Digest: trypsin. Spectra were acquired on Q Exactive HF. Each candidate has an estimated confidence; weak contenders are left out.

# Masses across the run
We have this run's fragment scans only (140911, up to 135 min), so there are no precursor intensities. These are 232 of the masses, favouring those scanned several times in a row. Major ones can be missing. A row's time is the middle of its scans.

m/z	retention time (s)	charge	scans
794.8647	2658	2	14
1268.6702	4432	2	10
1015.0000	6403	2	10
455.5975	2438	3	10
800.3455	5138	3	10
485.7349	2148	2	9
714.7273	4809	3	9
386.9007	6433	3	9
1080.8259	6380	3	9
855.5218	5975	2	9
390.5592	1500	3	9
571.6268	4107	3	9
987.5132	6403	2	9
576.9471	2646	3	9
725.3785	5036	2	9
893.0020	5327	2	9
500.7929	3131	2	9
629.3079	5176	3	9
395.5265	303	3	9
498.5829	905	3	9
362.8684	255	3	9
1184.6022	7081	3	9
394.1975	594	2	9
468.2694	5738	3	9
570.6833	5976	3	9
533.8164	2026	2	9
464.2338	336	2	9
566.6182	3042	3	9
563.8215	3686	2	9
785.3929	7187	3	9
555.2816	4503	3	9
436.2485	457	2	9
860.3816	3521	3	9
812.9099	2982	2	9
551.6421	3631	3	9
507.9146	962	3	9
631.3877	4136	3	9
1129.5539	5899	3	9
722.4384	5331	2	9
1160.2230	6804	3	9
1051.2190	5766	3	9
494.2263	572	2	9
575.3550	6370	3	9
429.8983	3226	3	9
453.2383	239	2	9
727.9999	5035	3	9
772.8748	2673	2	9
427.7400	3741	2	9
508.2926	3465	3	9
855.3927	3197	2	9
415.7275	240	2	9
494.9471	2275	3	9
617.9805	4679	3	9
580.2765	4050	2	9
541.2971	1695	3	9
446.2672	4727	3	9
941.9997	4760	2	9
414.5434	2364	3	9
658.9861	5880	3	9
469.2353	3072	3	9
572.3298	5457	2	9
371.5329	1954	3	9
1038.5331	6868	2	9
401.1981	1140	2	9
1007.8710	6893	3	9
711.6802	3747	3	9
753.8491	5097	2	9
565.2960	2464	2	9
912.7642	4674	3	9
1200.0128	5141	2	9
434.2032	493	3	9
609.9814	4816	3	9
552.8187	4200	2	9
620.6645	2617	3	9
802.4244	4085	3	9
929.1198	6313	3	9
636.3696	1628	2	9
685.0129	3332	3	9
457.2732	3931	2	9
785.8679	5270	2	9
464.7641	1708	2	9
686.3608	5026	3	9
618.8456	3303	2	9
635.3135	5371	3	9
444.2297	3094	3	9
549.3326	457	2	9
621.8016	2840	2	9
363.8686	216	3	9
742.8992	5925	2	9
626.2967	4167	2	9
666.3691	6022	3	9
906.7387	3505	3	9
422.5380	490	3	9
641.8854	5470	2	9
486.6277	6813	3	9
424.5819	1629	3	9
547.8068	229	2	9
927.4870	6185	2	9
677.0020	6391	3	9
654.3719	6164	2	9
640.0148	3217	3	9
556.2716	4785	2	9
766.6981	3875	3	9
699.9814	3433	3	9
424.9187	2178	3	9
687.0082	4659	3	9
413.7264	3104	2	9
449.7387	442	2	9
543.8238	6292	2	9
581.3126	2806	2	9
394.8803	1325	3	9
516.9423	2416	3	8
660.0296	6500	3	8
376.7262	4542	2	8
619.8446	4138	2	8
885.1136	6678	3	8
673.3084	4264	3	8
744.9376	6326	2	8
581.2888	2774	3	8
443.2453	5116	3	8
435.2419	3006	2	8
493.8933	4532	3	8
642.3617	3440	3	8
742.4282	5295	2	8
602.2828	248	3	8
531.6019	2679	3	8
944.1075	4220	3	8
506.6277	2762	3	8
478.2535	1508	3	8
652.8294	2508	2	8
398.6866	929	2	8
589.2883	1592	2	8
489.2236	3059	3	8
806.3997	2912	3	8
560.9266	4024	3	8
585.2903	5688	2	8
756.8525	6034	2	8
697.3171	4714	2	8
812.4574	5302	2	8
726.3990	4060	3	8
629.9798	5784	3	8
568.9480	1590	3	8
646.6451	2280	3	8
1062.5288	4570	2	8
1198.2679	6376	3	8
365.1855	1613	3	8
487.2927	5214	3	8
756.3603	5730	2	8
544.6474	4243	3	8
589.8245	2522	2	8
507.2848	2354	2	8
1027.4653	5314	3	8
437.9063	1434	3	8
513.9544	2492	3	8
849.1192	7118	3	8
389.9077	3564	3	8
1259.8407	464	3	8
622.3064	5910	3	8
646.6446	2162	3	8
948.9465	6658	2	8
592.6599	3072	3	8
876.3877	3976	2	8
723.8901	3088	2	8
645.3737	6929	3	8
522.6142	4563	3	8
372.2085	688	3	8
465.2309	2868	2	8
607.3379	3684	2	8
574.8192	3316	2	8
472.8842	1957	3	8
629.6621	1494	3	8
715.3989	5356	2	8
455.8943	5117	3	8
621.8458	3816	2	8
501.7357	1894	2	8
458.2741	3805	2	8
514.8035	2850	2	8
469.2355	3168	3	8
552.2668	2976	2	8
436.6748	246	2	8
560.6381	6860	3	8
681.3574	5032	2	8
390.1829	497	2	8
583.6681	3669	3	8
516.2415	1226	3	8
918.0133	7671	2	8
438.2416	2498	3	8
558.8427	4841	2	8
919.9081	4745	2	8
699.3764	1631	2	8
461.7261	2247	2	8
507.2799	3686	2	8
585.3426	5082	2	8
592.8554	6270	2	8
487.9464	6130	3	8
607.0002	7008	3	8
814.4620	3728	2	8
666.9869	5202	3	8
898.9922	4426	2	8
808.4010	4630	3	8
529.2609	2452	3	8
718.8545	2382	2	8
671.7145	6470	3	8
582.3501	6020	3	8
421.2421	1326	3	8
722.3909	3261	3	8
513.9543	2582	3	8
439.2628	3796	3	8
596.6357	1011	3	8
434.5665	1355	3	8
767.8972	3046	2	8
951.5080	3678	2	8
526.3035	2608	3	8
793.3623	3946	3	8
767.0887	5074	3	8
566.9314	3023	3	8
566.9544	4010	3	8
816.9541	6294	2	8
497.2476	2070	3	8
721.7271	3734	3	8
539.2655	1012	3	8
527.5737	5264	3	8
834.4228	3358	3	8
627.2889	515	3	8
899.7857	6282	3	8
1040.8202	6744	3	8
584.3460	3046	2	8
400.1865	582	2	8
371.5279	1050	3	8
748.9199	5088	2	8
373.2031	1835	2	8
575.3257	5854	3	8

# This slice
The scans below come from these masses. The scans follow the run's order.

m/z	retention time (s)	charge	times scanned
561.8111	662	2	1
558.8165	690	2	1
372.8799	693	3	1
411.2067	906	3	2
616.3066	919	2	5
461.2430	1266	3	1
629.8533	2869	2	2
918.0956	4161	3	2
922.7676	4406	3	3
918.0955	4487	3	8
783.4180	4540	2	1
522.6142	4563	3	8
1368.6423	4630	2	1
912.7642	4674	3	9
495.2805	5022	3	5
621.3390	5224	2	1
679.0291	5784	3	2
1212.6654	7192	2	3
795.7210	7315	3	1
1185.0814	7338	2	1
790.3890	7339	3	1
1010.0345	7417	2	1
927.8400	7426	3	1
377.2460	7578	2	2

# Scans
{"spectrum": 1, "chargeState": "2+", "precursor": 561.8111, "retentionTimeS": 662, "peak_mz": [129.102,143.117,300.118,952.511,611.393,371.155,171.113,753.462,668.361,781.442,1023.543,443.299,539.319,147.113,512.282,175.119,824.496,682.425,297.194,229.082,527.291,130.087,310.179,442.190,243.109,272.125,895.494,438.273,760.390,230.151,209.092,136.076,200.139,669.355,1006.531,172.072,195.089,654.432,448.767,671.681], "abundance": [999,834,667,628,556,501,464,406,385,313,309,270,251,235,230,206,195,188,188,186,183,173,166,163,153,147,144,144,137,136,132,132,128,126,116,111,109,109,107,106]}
What it could be:
#1 VAGNLETKYK (99%)
Labelled peaks:
129.10 y1-H2O
130.09 y1-NH3
136.08 Imm-Y
143.12 a2
147.11 y1
171.11 b2
172.07 GN internal
200.14 a3
230.15 TK internal
243.11 AGN internal
310.18 y2
438.27 y3
512.28 y9²⁺
539.32 y4
668.36 y5
781.44 y6
895.49 y7
952.51 y8
1006.53 y9-NH3
1023.54 y9

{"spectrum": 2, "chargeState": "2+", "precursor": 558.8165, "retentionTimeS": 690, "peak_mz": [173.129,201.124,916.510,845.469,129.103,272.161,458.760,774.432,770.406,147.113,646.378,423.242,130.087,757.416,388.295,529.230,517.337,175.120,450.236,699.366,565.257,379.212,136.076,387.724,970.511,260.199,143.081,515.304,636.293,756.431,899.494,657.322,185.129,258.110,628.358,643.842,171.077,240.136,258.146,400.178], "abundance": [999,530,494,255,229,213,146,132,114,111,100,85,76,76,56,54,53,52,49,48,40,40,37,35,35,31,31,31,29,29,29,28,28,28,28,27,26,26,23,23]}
What it could be:
#1 SLAAQEEKIK (99%)
Labelled peaks:
129.10 y1-H2O
130.09 y1-NH3
143.08 AA internal
147.11 y1
173.13 a2
185.13 LA internal
201.12 b2
240.14 EK-H2O internal
258.11 QE internal
258.15 EK internal
260.20 y2
272.16 b3
379.21 y6-NH3²⁺
387.72 y6²⁺
388.30 y3
423.24 y7²⁺
458.76 y8²⁺
515.30 y9²⁺
517.34 y4
628.36 y5-H2O
646.38 y5
756.43 y6-H2O
757.42 y6-NH3
774.43 y6
845.47 y7
899.49 y8-NH3
916.51 y8
970.51 b9

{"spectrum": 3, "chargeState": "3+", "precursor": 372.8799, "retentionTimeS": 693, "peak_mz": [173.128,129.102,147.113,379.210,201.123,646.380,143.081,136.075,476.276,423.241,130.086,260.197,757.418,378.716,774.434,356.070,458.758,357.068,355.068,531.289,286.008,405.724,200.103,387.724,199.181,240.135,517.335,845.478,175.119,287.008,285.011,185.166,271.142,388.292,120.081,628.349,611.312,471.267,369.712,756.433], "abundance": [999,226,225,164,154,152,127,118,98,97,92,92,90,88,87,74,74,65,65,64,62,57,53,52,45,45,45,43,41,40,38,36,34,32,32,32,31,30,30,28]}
Same neutral mass as scan 2, in a different charge state and at about the same time. The peaks in common include that scan's y3, y4, y5, y6, y6²⁺, y7, y7²⁺ and y8²⁺.
What it could be:
#1 SLAAQEEKIK (99%)
Labelled peaks:
129.10 y1-H2O
130.09 y1-NH3
143.08 AA internal
147.11 y1
173.13 a2
200.10 AQ internal
201.12 b2
260.20 y2
271.14 AAQ internal
378.72 y6-H2O²⁺
379.21 y6-NH3²⁺
387.72 y6²⁺
388.29 y3
423.24 y7²⁺
458.76 y8²⁺
517.34 y4
646.38 y5
756.43 y6-H2O
774.43 y6
845.48 y7

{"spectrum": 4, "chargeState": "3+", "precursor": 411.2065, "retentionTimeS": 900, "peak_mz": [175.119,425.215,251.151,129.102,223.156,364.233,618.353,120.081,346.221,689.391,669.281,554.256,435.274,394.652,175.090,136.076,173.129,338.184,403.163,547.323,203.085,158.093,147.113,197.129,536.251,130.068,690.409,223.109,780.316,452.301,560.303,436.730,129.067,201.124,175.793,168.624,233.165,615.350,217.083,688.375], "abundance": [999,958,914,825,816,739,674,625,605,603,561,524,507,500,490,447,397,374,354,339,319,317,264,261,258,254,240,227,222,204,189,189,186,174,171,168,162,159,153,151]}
What it could be:
#1 HIIAQDESYR (99%)
Labelled peaks:
136.08 Imm-Y
158.09 y1-NH3
175.12 y1
217.08 ES internal
223.16 a2
251.15 b2
338.18 y2
346.22 b3-H2O
364.23 b3
425.22 y3
435.27 b4
536.25 y4-H2O
554.26 y4
669.28 y5
780.32 y6-NH3

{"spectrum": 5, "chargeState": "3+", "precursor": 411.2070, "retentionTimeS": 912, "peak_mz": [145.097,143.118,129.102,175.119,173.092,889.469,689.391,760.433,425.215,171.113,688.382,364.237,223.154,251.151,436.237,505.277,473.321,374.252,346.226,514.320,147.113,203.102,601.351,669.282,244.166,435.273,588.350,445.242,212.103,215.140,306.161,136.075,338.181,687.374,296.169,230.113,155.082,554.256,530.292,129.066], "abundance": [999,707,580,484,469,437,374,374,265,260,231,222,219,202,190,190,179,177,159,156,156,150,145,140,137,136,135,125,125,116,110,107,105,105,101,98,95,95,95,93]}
The same precursor as scan 4 and at about the same time. Recurring here: scan 4's b2, b3, b4, y1, y2, y3, y4 and y5.
What it could be:
#1 HIIAQDESYR (99%)
Labelled peaks:
136.08 Imm-Y
175.12 y1
223.15 a2
251.15 b2
338.18 y2
346.23 b3-H2O
364.24 b3
425.22 y3
435.27 b4
554.26 y4
669.28 y5

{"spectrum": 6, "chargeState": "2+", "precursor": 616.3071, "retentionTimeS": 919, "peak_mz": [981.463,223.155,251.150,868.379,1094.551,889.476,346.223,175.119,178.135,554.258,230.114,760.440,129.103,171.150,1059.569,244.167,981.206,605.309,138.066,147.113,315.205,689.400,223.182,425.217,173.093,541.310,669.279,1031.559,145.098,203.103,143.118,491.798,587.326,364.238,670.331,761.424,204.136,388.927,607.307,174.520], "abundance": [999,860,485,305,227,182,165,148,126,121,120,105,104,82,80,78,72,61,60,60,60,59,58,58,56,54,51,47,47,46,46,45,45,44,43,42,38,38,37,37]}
Same neutral mass as scan 5, at another charge and at about the same time. The peaks in common include that scan's b2, b3, y1, y3, y4 and y5.
What it could be:
#1 HIIAQDESYR (99%)
Labelled peaks:
175.12 y1
223.16 a2
251.15 b2
346.22 b3-H2O
364.24 b3
425.22 y3
554.26 y4
607.31 precursor-H2O²⁺
669.28 y5
868.38 y7
981.46 y8
1094.55 y9

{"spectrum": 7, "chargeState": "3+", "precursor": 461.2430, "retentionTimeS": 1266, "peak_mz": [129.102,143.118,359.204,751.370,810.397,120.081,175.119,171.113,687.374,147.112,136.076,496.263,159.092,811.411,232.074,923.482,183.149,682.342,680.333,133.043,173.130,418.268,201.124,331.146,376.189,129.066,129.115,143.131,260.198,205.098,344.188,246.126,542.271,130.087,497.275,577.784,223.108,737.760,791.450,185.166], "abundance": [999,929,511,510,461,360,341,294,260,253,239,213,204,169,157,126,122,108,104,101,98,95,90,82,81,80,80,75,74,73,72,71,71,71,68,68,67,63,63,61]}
What it could be:
#1 KVAC[Carbamidomethyl]IGAWHPSR (99%)
Labelled peaks:
129.12 Imm-R
133.04 Imm-C(cam)
159.09 Imm-W
175.12 y1
331.15 VAC[Carbamidomethyl] internal
359.20 y3
496.26 y4
577.78 y10²⁺
682.34 y5
810.40 y7
923.48 y8

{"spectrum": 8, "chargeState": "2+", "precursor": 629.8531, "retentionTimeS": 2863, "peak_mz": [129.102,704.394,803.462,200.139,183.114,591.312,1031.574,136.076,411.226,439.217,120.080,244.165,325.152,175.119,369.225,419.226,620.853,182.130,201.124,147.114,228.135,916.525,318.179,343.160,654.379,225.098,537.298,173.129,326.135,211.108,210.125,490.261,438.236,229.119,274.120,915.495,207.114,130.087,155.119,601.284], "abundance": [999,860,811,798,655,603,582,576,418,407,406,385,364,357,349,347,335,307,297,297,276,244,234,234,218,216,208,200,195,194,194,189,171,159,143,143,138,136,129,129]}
What it could be:
#1 QVDIVITATGNK (99%)
Labelled peaks:
129.10 y1-H2O
130.09 y1-NH3
147.11 y1
200.14 a2
201.12 DI-CO internal
210.13 b2-H2O
211.11 b2-NH3
228.14 b2
229.12 DI internal
318.18 y3
325.15 b3-H2O
326.14 b3-NH3
343.16 b3
419.23 y4
438.24 b4-H2O
439.22 b4-NH3
490.26 y5
537.30 b5-H2O
591.31 y6
620.85 precursor-H2O²⁺
704.39 y7
803.46 y8
1031.57 y10

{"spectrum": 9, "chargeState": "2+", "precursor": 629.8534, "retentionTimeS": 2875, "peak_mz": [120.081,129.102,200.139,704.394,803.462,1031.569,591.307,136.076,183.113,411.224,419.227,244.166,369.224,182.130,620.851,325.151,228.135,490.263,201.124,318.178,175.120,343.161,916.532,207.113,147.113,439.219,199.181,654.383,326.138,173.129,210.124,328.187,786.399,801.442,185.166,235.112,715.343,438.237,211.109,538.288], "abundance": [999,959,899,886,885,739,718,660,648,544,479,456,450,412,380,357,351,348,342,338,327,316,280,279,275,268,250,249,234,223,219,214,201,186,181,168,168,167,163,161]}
The same precursor as scan 8 and at about the same time. Shared peaks include scan 8's y1, y3, y4, y5, y6, y7, y8 and y10.
What it could be:
#1 QVDIVITATGNK (99%)
Labelled peaks:
129.10 y1-H2O
147.11 y1
200.14 a2
210.12 b2-H2O
211.11 b2-NH3
228.14 b2
318.18 y3
325.15 b3-H2O
326.14 b3-NH3
328.19 VDI internal
343.16 b3
419.23 y4
438.24 b4-H2O
439.22 b4-NH3
490.26 y5
538.29 b5-NH3
591.31 y6
620.85 precursor-H2O²⁺
704.39 y7
803.46 y8
916.53 y9
1031.57 y10

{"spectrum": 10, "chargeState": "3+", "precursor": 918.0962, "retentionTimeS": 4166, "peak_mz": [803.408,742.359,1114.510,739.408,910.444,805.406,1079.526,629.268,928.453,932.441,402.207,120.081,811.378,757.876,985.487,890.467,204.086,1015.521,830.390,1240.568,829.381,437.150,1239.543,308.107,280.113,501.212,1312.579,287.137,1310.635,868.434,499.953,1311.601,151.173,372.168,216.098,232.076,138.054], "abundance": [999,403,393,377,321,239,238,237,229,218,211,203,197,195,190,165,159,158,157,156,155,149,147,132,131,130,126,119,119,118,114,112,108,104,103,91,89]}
What it could be:
#1 AYHEQISVGEITNAC[Carbamidomethyl]FEPANQM[Oxidation]VK (99%)
Labelled peaks:
120.08 Imm-F
216.10 TN internal
232.08 AC[Carbamidomethyl] internal
280.11 C[Carbamidomethyl]F-CO internal
287.14 TNA internal
308.11 C[Carbamidomethyl]F internal
372.17 b3
402.21 y7²⁺
437.15 C[Carbamidomethyl]FE internal
501.21 b4
629.27 b5
739.41 y7-CH4SO
742.36 b6
803.41 y7
811.38 b7-H2O
829.38 b7
830.39 b7 isotope
910.44 b8-H2O
928.45 b8
932.44 y8
985.49 b9
1015.52 y9-CH4SO
1079.53 y9
1114.51 b10
1239.54 y10
1310.64 b12-H2O
1311.60 b12-NH3

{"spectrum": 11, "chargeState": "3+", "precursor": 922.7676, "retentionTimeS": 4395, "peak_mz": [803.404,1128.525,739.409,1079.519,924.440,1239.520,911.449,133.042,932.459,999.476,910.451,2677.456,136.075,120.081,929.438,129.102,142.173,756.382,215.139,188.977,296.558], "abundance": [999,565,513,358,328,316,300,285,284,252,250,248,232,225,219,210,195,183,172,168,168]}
What it could be:
#1 AYHEQLSVAEITNAC[Carbamidomethyl]FEPANQM[Oxidation]VK (55%)
Labelled peaks:
120.08 Imm-F
129.10 y1-H2O
133.04 Imm-C(cam)
136.08 Imm-Y
215.14 IT internal
739.41 y7-CH4SO
803.40 y7
910.45 b8-H2O
932.46 y8
999.48 b9
1079.52 y9
1128.53 b10
1239.52 y10

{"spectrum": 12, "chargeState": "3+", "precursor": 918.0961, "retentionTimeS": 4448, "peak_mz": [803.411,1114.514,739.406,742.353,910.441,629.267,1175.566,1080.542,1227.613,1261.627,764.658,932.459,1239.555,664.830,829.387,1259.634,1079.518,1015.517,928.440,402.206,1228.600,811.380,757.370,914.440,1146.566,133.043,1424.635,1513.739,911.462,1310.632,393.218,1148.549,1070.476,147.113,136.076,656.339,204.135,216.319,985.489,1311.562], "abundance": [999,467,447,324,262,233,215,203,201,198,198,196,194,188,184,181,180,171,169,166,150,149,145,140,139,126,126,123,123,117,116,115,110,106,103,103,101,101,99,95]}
Same precursor as scan 10, but 5 min later. The peaks in common include scan 10's b8, b9, b10, y7, y7²⁺, y8, y9 and y10.
What it could be:
#1 AYHEQISVGEITNAC[Carbamidomethyl]FEPANQM[Oxidation]VK (99%)
Labelled peaks:
133.04 Imm-C(cam)
136.08 Imm-Y
147.11 y1
393.22 y3
402.21 y7²⁺
629.27 b5
664.83 b12²⁺
742.35 b6
757.37 b14²⁺
803.41 y7
811.38 b7-H2O
829.39 b7
910.44 b8-H2O
914.44 y8-H2O
928.44 b8
932.46 y8
985.49 b9
1015.52 y9-CH4SO
1079.52 y9
1114.51 b10
1227.61 b11
1239.56 y10
1310.63 b12-H2O
1424.64 y12
1513.74 b14

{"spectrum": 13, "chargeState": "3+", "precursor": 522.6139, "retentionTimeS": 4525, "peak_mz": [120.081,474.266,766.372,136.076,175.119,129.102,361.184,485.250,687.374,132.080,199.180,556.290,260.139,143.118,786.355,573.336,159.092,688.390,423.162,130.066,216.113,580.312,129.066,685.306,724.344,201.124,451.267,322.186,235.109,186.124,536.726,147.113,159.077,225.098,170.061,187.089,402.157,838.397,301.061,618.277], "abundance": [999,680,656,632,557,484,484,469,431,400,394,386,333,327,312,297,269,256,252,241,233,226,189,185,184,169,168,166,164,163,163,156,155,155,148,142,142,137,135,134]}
What it could be:
#1 HSLLEADINVLGER (99%)
Labelled peaks:
175.12 y1
225.10 b2
361.18 y3
451.27 b4
474.27 y4
485.25 y9-NH3²⁺
573.34 y5
580.31 b5
687.37 y6
766.37 b7

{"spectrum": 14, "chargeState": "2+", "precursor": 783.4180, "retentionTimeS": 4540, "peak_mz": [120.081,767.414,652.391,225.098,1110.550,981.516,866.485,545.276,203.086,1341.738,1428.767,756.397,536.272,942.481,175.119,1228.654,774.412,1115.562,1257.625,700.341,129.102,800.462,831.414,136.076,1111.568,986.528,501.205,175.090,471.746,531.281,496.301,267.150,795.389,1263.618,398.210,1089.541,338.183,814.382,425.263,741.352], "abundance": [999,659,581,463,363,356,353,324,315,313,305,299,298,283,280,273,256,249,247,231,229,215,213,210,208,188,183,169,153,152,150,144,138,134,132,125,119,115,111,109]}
What it could be:
#1 HSLLEADINVLGER (99%)
Labelled peaks:
175.12 y1
225.10 b2
338.18 b3
774.41 precursor-H2O²⁺
800.46 y7
986.53 y9
1115.56 y10
1228.65 y11
1341.74 y12
1428.77 y13

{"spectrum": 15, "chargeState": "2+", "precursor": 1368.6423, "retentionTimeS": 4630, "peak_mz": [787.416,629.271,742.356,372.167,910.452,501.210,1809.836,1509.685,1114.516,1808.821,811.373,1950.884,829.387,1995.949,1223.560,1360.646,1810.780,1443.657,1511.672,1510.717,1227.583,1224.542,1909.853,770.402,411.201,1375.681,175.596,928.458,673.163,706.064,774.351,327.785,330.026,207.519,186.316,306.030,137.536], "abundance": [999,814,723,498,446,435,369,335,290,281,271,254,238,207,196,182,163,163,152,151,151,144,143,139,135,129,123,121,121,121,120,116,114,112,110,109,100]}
Against scan 12, this peptide measures about 16.00 Da lighter. Shared peaks include scan 12's b5, b6, b7, b8 and b10. Shifted by that mass: scan 12's y7 to 787.42, y10 to 1223.56.
What it could be:
#1 AYHEQISVGEITNAC[Carbamidomethyl]FEPANQMVK (90%)
Labelled peaks:
372.17 b3
411.20 PANQ internal
501.21 b4
629.27 b5
742.36 b6
787.42 y7
811.37 b7-H2O
829.39 b7
910.45 b8-H2O
928.46 b8
1114.52 b10
1223.56 y10
1509.69 y13
1808.82 y16
1809.84 y16 isotope

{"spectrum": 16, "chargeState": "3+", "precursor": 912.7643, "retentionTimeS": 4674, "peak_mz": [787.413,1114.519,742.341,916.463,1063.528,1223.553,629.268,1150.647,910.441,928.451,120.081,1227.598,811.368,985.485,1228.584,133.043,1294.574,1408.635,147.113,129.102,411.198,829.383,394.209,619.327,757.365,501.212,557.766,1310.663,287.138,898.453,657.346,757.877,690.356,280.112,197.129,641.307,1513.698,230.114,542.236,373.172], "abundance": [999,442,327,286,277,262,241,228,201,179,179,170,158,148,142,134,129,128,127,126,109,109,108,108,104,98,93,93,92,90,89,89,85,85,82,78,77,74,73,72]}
The same neutral mass as scan 15, in a different charge state. Recurring here: that scan's b4, b5, b6, b7, b8, b10, y7 and y10.
What it could be:
#1 AYHEQISVGEITNAC[Carbamidomethyl]FEPANQMVK (99%)
Labelled peaks:
120.08 Imm-F
129.10 y1-H2O
133.04 Imm-C(cam)
147.11 y1
373.17 SVGE internal
394.21 y7²⁺
411.20 PANQ internal
501.21 b4
542.24 PANQM internal
557.77 b10²⁺
619.33 y5
629.27 b5
641.31 PANQMV internal
690.36 y6
742.34 b6
757.37 b14²⁺
787.41 y7
811.37 b7-H2O
829.38 b7
898.45 y8-H2O
910.44 b8-H2O
916.46 y8
928.45 b8
985.49 b9
1063.53 y9
1114.52 b10
1223.55 y10
1227.60 b11
1294.57 y11
1310.66 b12-H2O
1408.64 y12
1513.70 b14

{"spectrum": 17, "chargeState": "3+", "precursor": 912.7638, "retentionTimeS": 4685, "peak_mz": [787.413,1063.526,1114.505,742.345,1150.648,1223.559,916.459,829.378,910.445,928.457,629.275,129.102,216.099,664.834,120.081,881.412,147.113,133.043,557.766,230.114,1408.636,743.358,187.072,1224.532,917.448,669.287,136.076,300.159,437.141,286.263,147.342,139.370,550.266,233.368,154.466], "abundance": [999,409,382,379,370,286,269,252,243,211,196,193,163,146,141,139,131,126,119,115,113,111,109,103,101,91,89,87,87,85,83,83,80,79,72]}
Same neutral mass as scan 15, at another charge. Shared peaks include that scan's b5, b6, b7, b8, b10, y7 and y10.
What it could be:
#1 AYHEQISVGEITNAC[Carbamidomethyl]FEPANQMVK (90%)
Labelled peaks:
120.08 Imm-F
129.10 y1-H2O
133.04 Imm-C(cam)
136.08 Imm-Y
147.11 y1
187.07 GE internal
216.10 TN internal
557.77 b10²⁺
629.28 b5
664.83 b12²⁺
742.35 b6
787.41 y7
829.38 b7
910.45 b8-H2O
916.46 y8
928.46 b8
1063.53 y9
1114.51 b10
1223.56 y10
1408.64 y12

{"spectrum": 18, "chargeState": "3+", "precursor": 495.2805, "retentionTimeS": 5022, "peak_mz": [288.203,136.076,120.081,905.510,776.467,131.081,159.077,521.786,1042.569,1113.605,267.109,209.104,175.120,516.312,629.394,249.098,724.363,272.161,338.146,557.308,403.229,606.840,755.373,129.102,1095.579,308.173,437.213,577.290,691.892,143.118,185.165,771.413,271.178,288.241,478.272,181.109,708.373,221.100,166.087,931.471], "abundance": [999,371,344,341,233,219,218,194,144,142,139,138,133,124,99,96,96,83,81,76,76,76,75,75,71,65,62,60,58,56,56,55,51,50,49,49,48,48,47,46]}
What it could be:
#1 TGLVAHEFILD[Methyl]VR (45%)
#2 TGLVAHEFILDVR[Methyl] (20%)
The fragments leave the site open.
Labelled peaks (first sequence):
120.08 Imm-F
131.08 a2
159.08 b2
175.12 y1
181.11 AH-CO internal
209.10 AH internal
249.10 HE-H2O internal
267.11 HE internal
272.16 b3
308.17 VAH internal
338.15 AHE internal
403.23 y3
437.21 VAHE internal
516.31 y4
521.79 y8²⁺
557.31 y9²⁺
606.84 y10²⁺
629.39 y5
691.89 y12²⁺
708.37 b7
776.47 y6
905.51 y7
1042.57 y8
1113.61 y9

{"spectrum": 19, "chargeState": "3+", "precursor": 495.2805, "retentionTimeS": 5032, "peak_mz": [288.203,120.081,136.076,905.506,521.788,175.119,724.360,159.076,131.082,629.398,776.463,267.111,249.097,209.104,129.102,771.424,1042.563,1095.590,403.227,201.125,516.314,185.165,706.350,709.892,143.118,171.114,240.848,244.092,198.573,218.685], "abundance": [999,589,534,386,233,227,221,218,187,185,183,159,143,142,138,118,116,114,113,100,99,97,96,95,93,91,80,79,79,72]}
What it could be:
#1 TGLVAHEFILD[Methyl]VR (70%)
#2 TGLVAHEFILDVR[Methyl] (10%)
The fragments leave the site open.
Labelled peaks (first sequence):
120.08 Imm-F
131.08 a2
143.12 GL-CO internal
159.08 b2
171.11 GL internal
175.12 y1
209.10 AH internal
249.10 HE-H2O internal
267.11 HE internal
403.23 y3
516.31 y4
521.79 y8²⁺
629.40 y5
776.46 y6
905.51 y7
1042.56 y8
1095.59 y9-H2O

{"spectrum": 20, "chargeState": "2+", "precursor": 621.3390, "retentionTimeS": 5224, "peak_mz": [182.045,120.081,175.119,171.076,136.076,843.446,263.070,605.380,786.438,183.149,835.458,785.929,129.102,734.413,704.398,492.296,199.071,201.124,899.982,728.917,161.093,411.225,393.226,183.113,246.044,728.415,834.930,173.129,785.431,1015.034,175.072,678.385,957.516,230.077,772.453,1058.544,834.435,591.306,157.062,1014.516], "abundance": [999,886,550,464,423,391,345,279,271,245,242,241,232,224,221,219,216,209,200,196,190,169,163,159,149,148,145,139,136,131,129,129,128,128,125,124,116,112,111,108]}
What it could be:
#1 [Gln->pyro-Glu]-QVDIVITATGNK (60%)
Labelled peaks:
129.10 y1-H2O
183.11 a2
393.23 y8-H2O²⁺
591.31 y6
704.40 y7
734.41 b7-H2O
786.44 y8-NH3

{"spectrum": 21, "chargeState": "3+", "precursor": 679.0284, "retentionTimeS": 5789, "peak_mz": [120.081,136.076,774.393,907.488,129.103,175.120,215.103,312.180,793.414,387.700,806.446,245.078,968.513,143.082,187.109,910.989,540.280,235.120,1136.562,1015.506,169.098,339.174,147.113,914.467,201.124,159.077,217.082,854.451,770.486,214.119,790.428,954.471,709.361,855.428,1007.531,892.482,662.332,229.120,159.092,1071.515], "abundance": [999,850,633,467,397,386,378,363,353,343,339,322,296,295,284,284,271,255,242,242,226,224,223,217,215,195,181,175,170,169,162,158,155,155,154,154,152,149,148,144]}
What it could be:
#1 VDLESRVDTLTGEVNFLK (90%)
Labelled peaks:
120.08 Imm-F
129.10 y1-H2O
147.11 y1
187.11 a2
215.10 b2
806.45 y7
854.45 y15²⁺
907.49 y8
910.99 y16²⁺
914.47 b8
968.51 y17²⁺
1015.51 b9

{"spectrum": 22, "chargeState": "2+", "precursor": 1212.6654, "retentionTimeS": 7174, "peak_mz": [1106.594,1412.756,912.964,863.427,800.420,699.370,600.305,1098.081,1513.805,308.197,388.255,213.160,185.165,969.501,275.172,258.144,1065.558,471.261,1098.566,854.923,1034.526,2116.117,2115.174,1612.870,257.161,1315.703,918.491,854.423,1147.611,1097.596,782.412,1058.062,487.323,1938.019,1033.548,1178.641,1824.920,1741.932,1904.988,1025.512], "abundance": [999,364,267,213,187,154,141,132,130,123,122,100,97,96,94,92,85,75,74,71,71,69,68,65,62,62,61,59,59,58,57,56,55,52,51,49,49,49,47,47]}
What it could be:
#1 VLPPLYEVTPHLFTNSEVIQK (99%)
Labelled peaks:
185.17 a2
213.16 b2
257.16 y2-H2O
258.14 y2-NH3
275.17 y2
308.20 LPP internal
388.26 y3
471.26 PPLY internal
487.32 y4
600.31 PPLYE internal
699.37 PPLYEV internal
800.42 y7-NH3
918.49 y8
969.50 b17²⁺
1058.06 y18²⁺
1065.56 y9
1098.08 y19-NH3²⁺
1106.59 y19²⁺
1178.64 y10
1315.70 y11
1412.76 y12
1513.81 y13
1612.87 y14
1904.99 y16
1938.02 b17

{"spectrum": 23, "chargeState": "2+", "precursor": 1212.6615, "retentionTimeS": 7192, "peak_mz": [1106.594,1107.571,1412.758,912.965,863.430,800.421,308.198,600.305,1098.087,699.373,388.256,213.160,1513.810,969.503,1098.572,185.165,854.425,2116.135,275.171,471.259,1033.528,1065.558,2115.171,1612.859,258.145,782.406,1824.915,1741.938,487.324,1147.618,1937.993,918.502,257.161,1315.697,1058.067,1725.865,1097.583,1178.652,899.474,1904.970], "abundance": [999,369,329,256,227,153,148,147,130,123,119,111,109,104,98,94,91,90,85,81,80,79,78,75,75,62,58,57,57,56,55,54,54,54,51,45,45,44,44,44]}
Same precursor as scan 22 and at about the same time. The peaks in common include scan 22's y10, y11, y12, y13, y14, y16, y18²⁺ and y19²⁺.
What it could be:
#1 VLPPLYEVTPHLFTNSEVIQK (99%)
Labelled peaks:
185.17 a2
213.16 b2
257.16 y2-H2O
258.15 y2-NH3
275.17 y2
308.20 LPP internal
388.26 y3
471.26 PPLY internal
487.32 y4
600.31 PPLYE internal
699.37 PPLYEV internal
800.42 y7-NH3
918.50 y8
969.50 b17²⁺
1058.07 y18²⁺
1065.56 y9
1097.58 y19-H2O²⁺
1098.09 y19-NH3²⁺
1106.59 y19²⁺
1178.65 y10
1315.70 y11
1412.76 y12
1513.81 y13
1612.86 y14
1741.94 y15
1904.97 y16
1937.99 b17

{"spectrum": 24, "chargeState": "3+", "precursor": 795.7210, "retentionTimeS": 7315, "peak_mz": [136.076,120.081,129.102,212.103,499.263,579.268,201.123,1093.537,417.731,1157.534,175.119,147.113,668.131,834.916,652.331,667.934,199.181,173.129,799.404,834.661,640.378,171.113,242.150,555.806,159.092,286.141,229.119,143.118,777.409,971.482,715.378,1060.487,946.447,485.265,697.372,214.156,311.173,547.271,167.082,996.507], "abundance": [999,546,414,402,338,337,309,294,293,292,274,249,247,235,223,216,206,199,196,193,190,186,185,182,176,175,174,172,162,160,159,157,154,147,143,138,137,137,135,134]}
What it could be:
#1 QLLC[Carbamidomethyl]SLLGDLDPNM[Oxidation]FYDNLK (90%)
Labelled peaks:
120.08 Imm-F
129.10 y1-H2O
136.08 Imm-Y
147.11 y1
214.16 a2
242.15 b2
286.14 LGD internal
547.27 y9-CH4SO²⁺
579.27 y9²⁺
652.33 y5
697.37 b6-H2O
715.38 b6
799.40 y6
946.45 y7
1060.49 y8
1093.54 y9-CH4SO
1157.53 y9

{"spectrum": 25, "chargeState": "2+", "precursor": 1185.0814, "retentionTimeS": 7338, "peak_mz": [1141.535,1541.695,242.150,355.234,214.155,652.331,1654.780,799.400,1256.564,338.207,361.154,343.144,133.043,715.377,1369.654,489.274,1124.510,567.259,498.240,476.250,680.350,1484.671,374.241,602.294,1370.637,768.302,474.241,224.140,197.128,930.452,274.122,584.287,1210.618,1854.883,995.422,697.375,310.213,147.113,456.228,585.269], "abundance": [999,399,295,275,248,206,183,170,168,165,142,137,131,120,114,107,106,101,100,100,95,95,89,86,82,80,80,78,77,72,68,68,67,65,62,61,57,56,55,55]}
Against scan 24, the neutral mass is about 15.99 Da lighter. The peaks in common include that scan's b2, b6, y1, y5 and y6. Shifted by that mass: scan 24's y9 to 1141.54.
What it could be:
#1 QLLC[Carbamidomethyl]SLLGDLDPNMFYDNLK (99%)
Labelled peaks:
133.04 Imm-C(cam)
147.11 y1
214.16 a2
224.14 b2-H2O
242.15 b2
274.12 LC[Carbamidomethyl] internal
338.21 b3-NH3
343.14 PNM internal
355.23 b3
361.15 LC[Carbamidomethyl]S internal
374.24 y3
474.24 LLC[Carbamidomethyl]S internal
498.24 b4-NH3
584.29 b5-H2O
585.27 b5-NH3
602.29 b5
652.33 y5
697.38 b6-H2O
715.38 b6
768.30 PNMFYD internal
799.40 y6
1124.51 y9-NH3
1141.54 y9
1210.62 b11-H2O
1256.56 y10
1369.65 y11
1484.67 y12
1541.70 y13
1654.78 y14
1854.88 y16

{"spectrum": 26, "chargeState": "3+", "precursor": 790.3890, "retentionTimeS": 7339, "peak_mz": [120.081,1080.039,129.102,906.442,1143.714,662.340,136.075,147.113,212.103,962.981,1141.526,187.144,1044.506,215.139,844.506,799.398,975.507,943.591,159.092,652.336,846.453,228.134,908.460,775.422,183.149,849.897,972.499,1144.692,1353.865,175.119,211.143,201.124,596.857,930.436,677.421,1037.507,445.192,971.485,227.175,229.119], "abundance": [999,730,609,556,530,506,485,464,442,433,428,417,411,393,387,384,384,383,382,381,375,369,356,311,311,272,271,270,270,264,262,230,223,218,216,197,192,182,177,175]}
Same neutral mass as scan 25, at another charge and at about the same time. The peaks in common include that scan's y1, y5, y6 and y9.
What it could be:
#1 QLLC[Carbamidomethyl]SLLGDLDPNMFYDNLK (90%)
Labelled peaks:
120.08 Imm-F
129.10 y1-H2O
136.08 Imm-Y
147.11 y1
652.34 y5
799.40 y6
930.44 y7
1141.53 y9

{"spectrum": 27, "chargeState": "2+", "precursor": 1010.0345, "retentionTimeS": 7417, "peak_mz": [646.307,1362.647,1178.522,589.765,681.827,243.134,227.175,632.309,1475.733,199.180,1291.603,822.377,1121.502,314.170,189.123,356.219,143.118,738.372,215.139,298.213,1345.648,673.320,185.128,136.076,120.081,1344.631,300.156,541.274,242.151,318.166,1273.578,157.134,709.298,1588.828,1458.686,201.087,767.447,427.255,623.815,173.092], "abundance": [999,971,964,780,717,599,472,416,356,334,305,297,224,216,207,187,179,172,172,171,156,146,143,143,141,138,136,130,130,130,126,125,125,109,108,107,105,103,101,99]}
What it could be:
#1 YGIGSAC[Carbamidomethyl]IGGGQGIALLLEAV (99%)
Labelled peaks:
136.08 Imm-Y
189.12 y2
242.15 GIA internal
298.21 IAL internal
300.16 y3-H2O
314.17 LEA internal
318.17 y3
356.22 LLE internal
427.26 LLEA internal
709.30 b7
822.38 b8
1121.50 b12
1178.52 b13
1291.60 b14
1344.63 b15-H2O
1362.65 b15
1458.69 b16-NH3
1475.73 b16
1588.83 b17

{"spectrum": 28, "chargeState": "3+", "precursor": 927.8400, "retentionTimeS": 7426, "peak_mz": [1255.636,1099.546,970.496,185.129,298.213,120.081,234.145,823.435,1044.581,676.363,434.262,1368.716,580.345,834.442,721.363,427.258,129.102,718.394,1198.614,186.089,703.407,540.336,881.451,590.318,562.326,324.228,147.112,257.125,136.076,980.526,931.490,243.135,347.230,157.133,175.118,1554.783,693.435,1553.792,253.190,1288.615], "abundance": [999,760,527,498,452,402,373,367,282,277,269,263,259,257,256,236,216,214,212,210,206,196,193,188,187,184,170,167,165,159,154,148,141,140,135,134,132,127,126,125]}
What it could be:
#1 LAIIEYMPLLAGQLGVEFFNQSLSK (90%)
Labelled peaks:
120.08 Imm-F
129.10 y1-H2O
136.08 Imm-Y
147.11 y1
157.13 a2
185.13 b2
186.09 GQ internal
234.15 y2
243.14 IE internal
257.13 AGQ internal
298.21 b3
324.23 PLL internal
347.23 y3
427.26 AIIE internal
434.26 y4
540.34 b5
562.33 y5
580.35 PLLAGQ internal
676.36 y6
703.41 b6
823.44 y7
834.44 b7
931.49 b8
970.50 y8
1044.58 b9
1099.55 y9
1198.61 y10
1255.64 y11
1368.72 y12
1553.79 y14
1554.78 y14 isotope

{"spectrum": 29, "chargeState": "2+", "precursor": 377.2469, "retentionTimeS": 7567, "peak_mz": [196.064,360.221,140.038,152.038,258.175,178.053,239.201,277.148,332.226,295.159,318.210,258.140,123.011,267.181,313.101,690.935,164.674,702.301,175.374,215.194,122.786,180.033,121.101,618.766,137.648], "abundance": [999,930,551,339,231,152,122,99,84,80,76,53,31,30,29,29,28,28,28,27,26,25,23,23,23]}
What it could be: not identified

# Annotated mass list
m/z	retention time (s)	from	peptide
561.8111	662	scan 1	VAGNLETKYK
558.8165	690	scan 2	SLAAQEEKIK
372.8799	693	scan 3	SLAAQEEKIK
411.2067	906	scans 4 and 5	HIIAQDESYR
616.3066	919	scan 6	HIIAQDESYR
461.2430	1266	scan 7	KVAC[Carbamidomethyl]IGAWHPSR
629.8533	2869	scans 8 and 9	QVDIVITATGNK
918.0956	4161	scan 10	AYHEQISVGEITNAC[Carbamidomethyl]FEPANQM[Oxidation]VK
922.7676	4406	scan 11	AYHEQLSVAEITNAC[Carbamidomethyl]FEPANQM[Oxidation]VK (uncertain)
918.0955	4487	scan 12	AYHEQISVGEITNAC[Carbamidomethyl]FEPANQM[Oxidation]VK
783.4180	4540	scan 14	HSLLEADINVLGER
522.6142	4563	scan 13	HSLLEADINVLGER
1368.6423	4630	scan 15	AYHEQISVGEITNAC[Carbamidomethyl]FEPANQMVK
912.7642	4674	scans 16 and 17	AYHEQISVGEITNAC[Carbamidomethyl]FEPANQMVK
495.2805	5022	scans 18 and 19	TGLVAHEFILD[Methyl]VR (uncertain)
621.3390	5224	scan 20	[Gln->pyro-Glu]-QVDIVITATGNK (uncertain)
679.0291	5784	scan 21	VDLESRVDTLTGEVNFLK
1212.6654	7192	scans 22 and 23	VLPPLYEVTPHLFTNSEVIQK
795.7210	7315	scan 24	QLLC[Carbamidomethyl]SLLGDLDPNM[Oxidation]FYDNLK
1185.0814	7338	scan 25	QLLC[Carbamidomethyl]SLLGDLDPNMFYDNLK
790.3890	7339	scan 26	QLLC[Carbamidomethyl]SLLGDLDPNMFYDNLK
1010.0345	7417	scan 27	YGIGSAC[Carbamidomethyl]IGGGQGIALLLEAV
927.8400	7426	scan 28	LAIIEYMPLLAGQLGVEFFNQSLSK
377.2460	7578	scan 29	unlabelled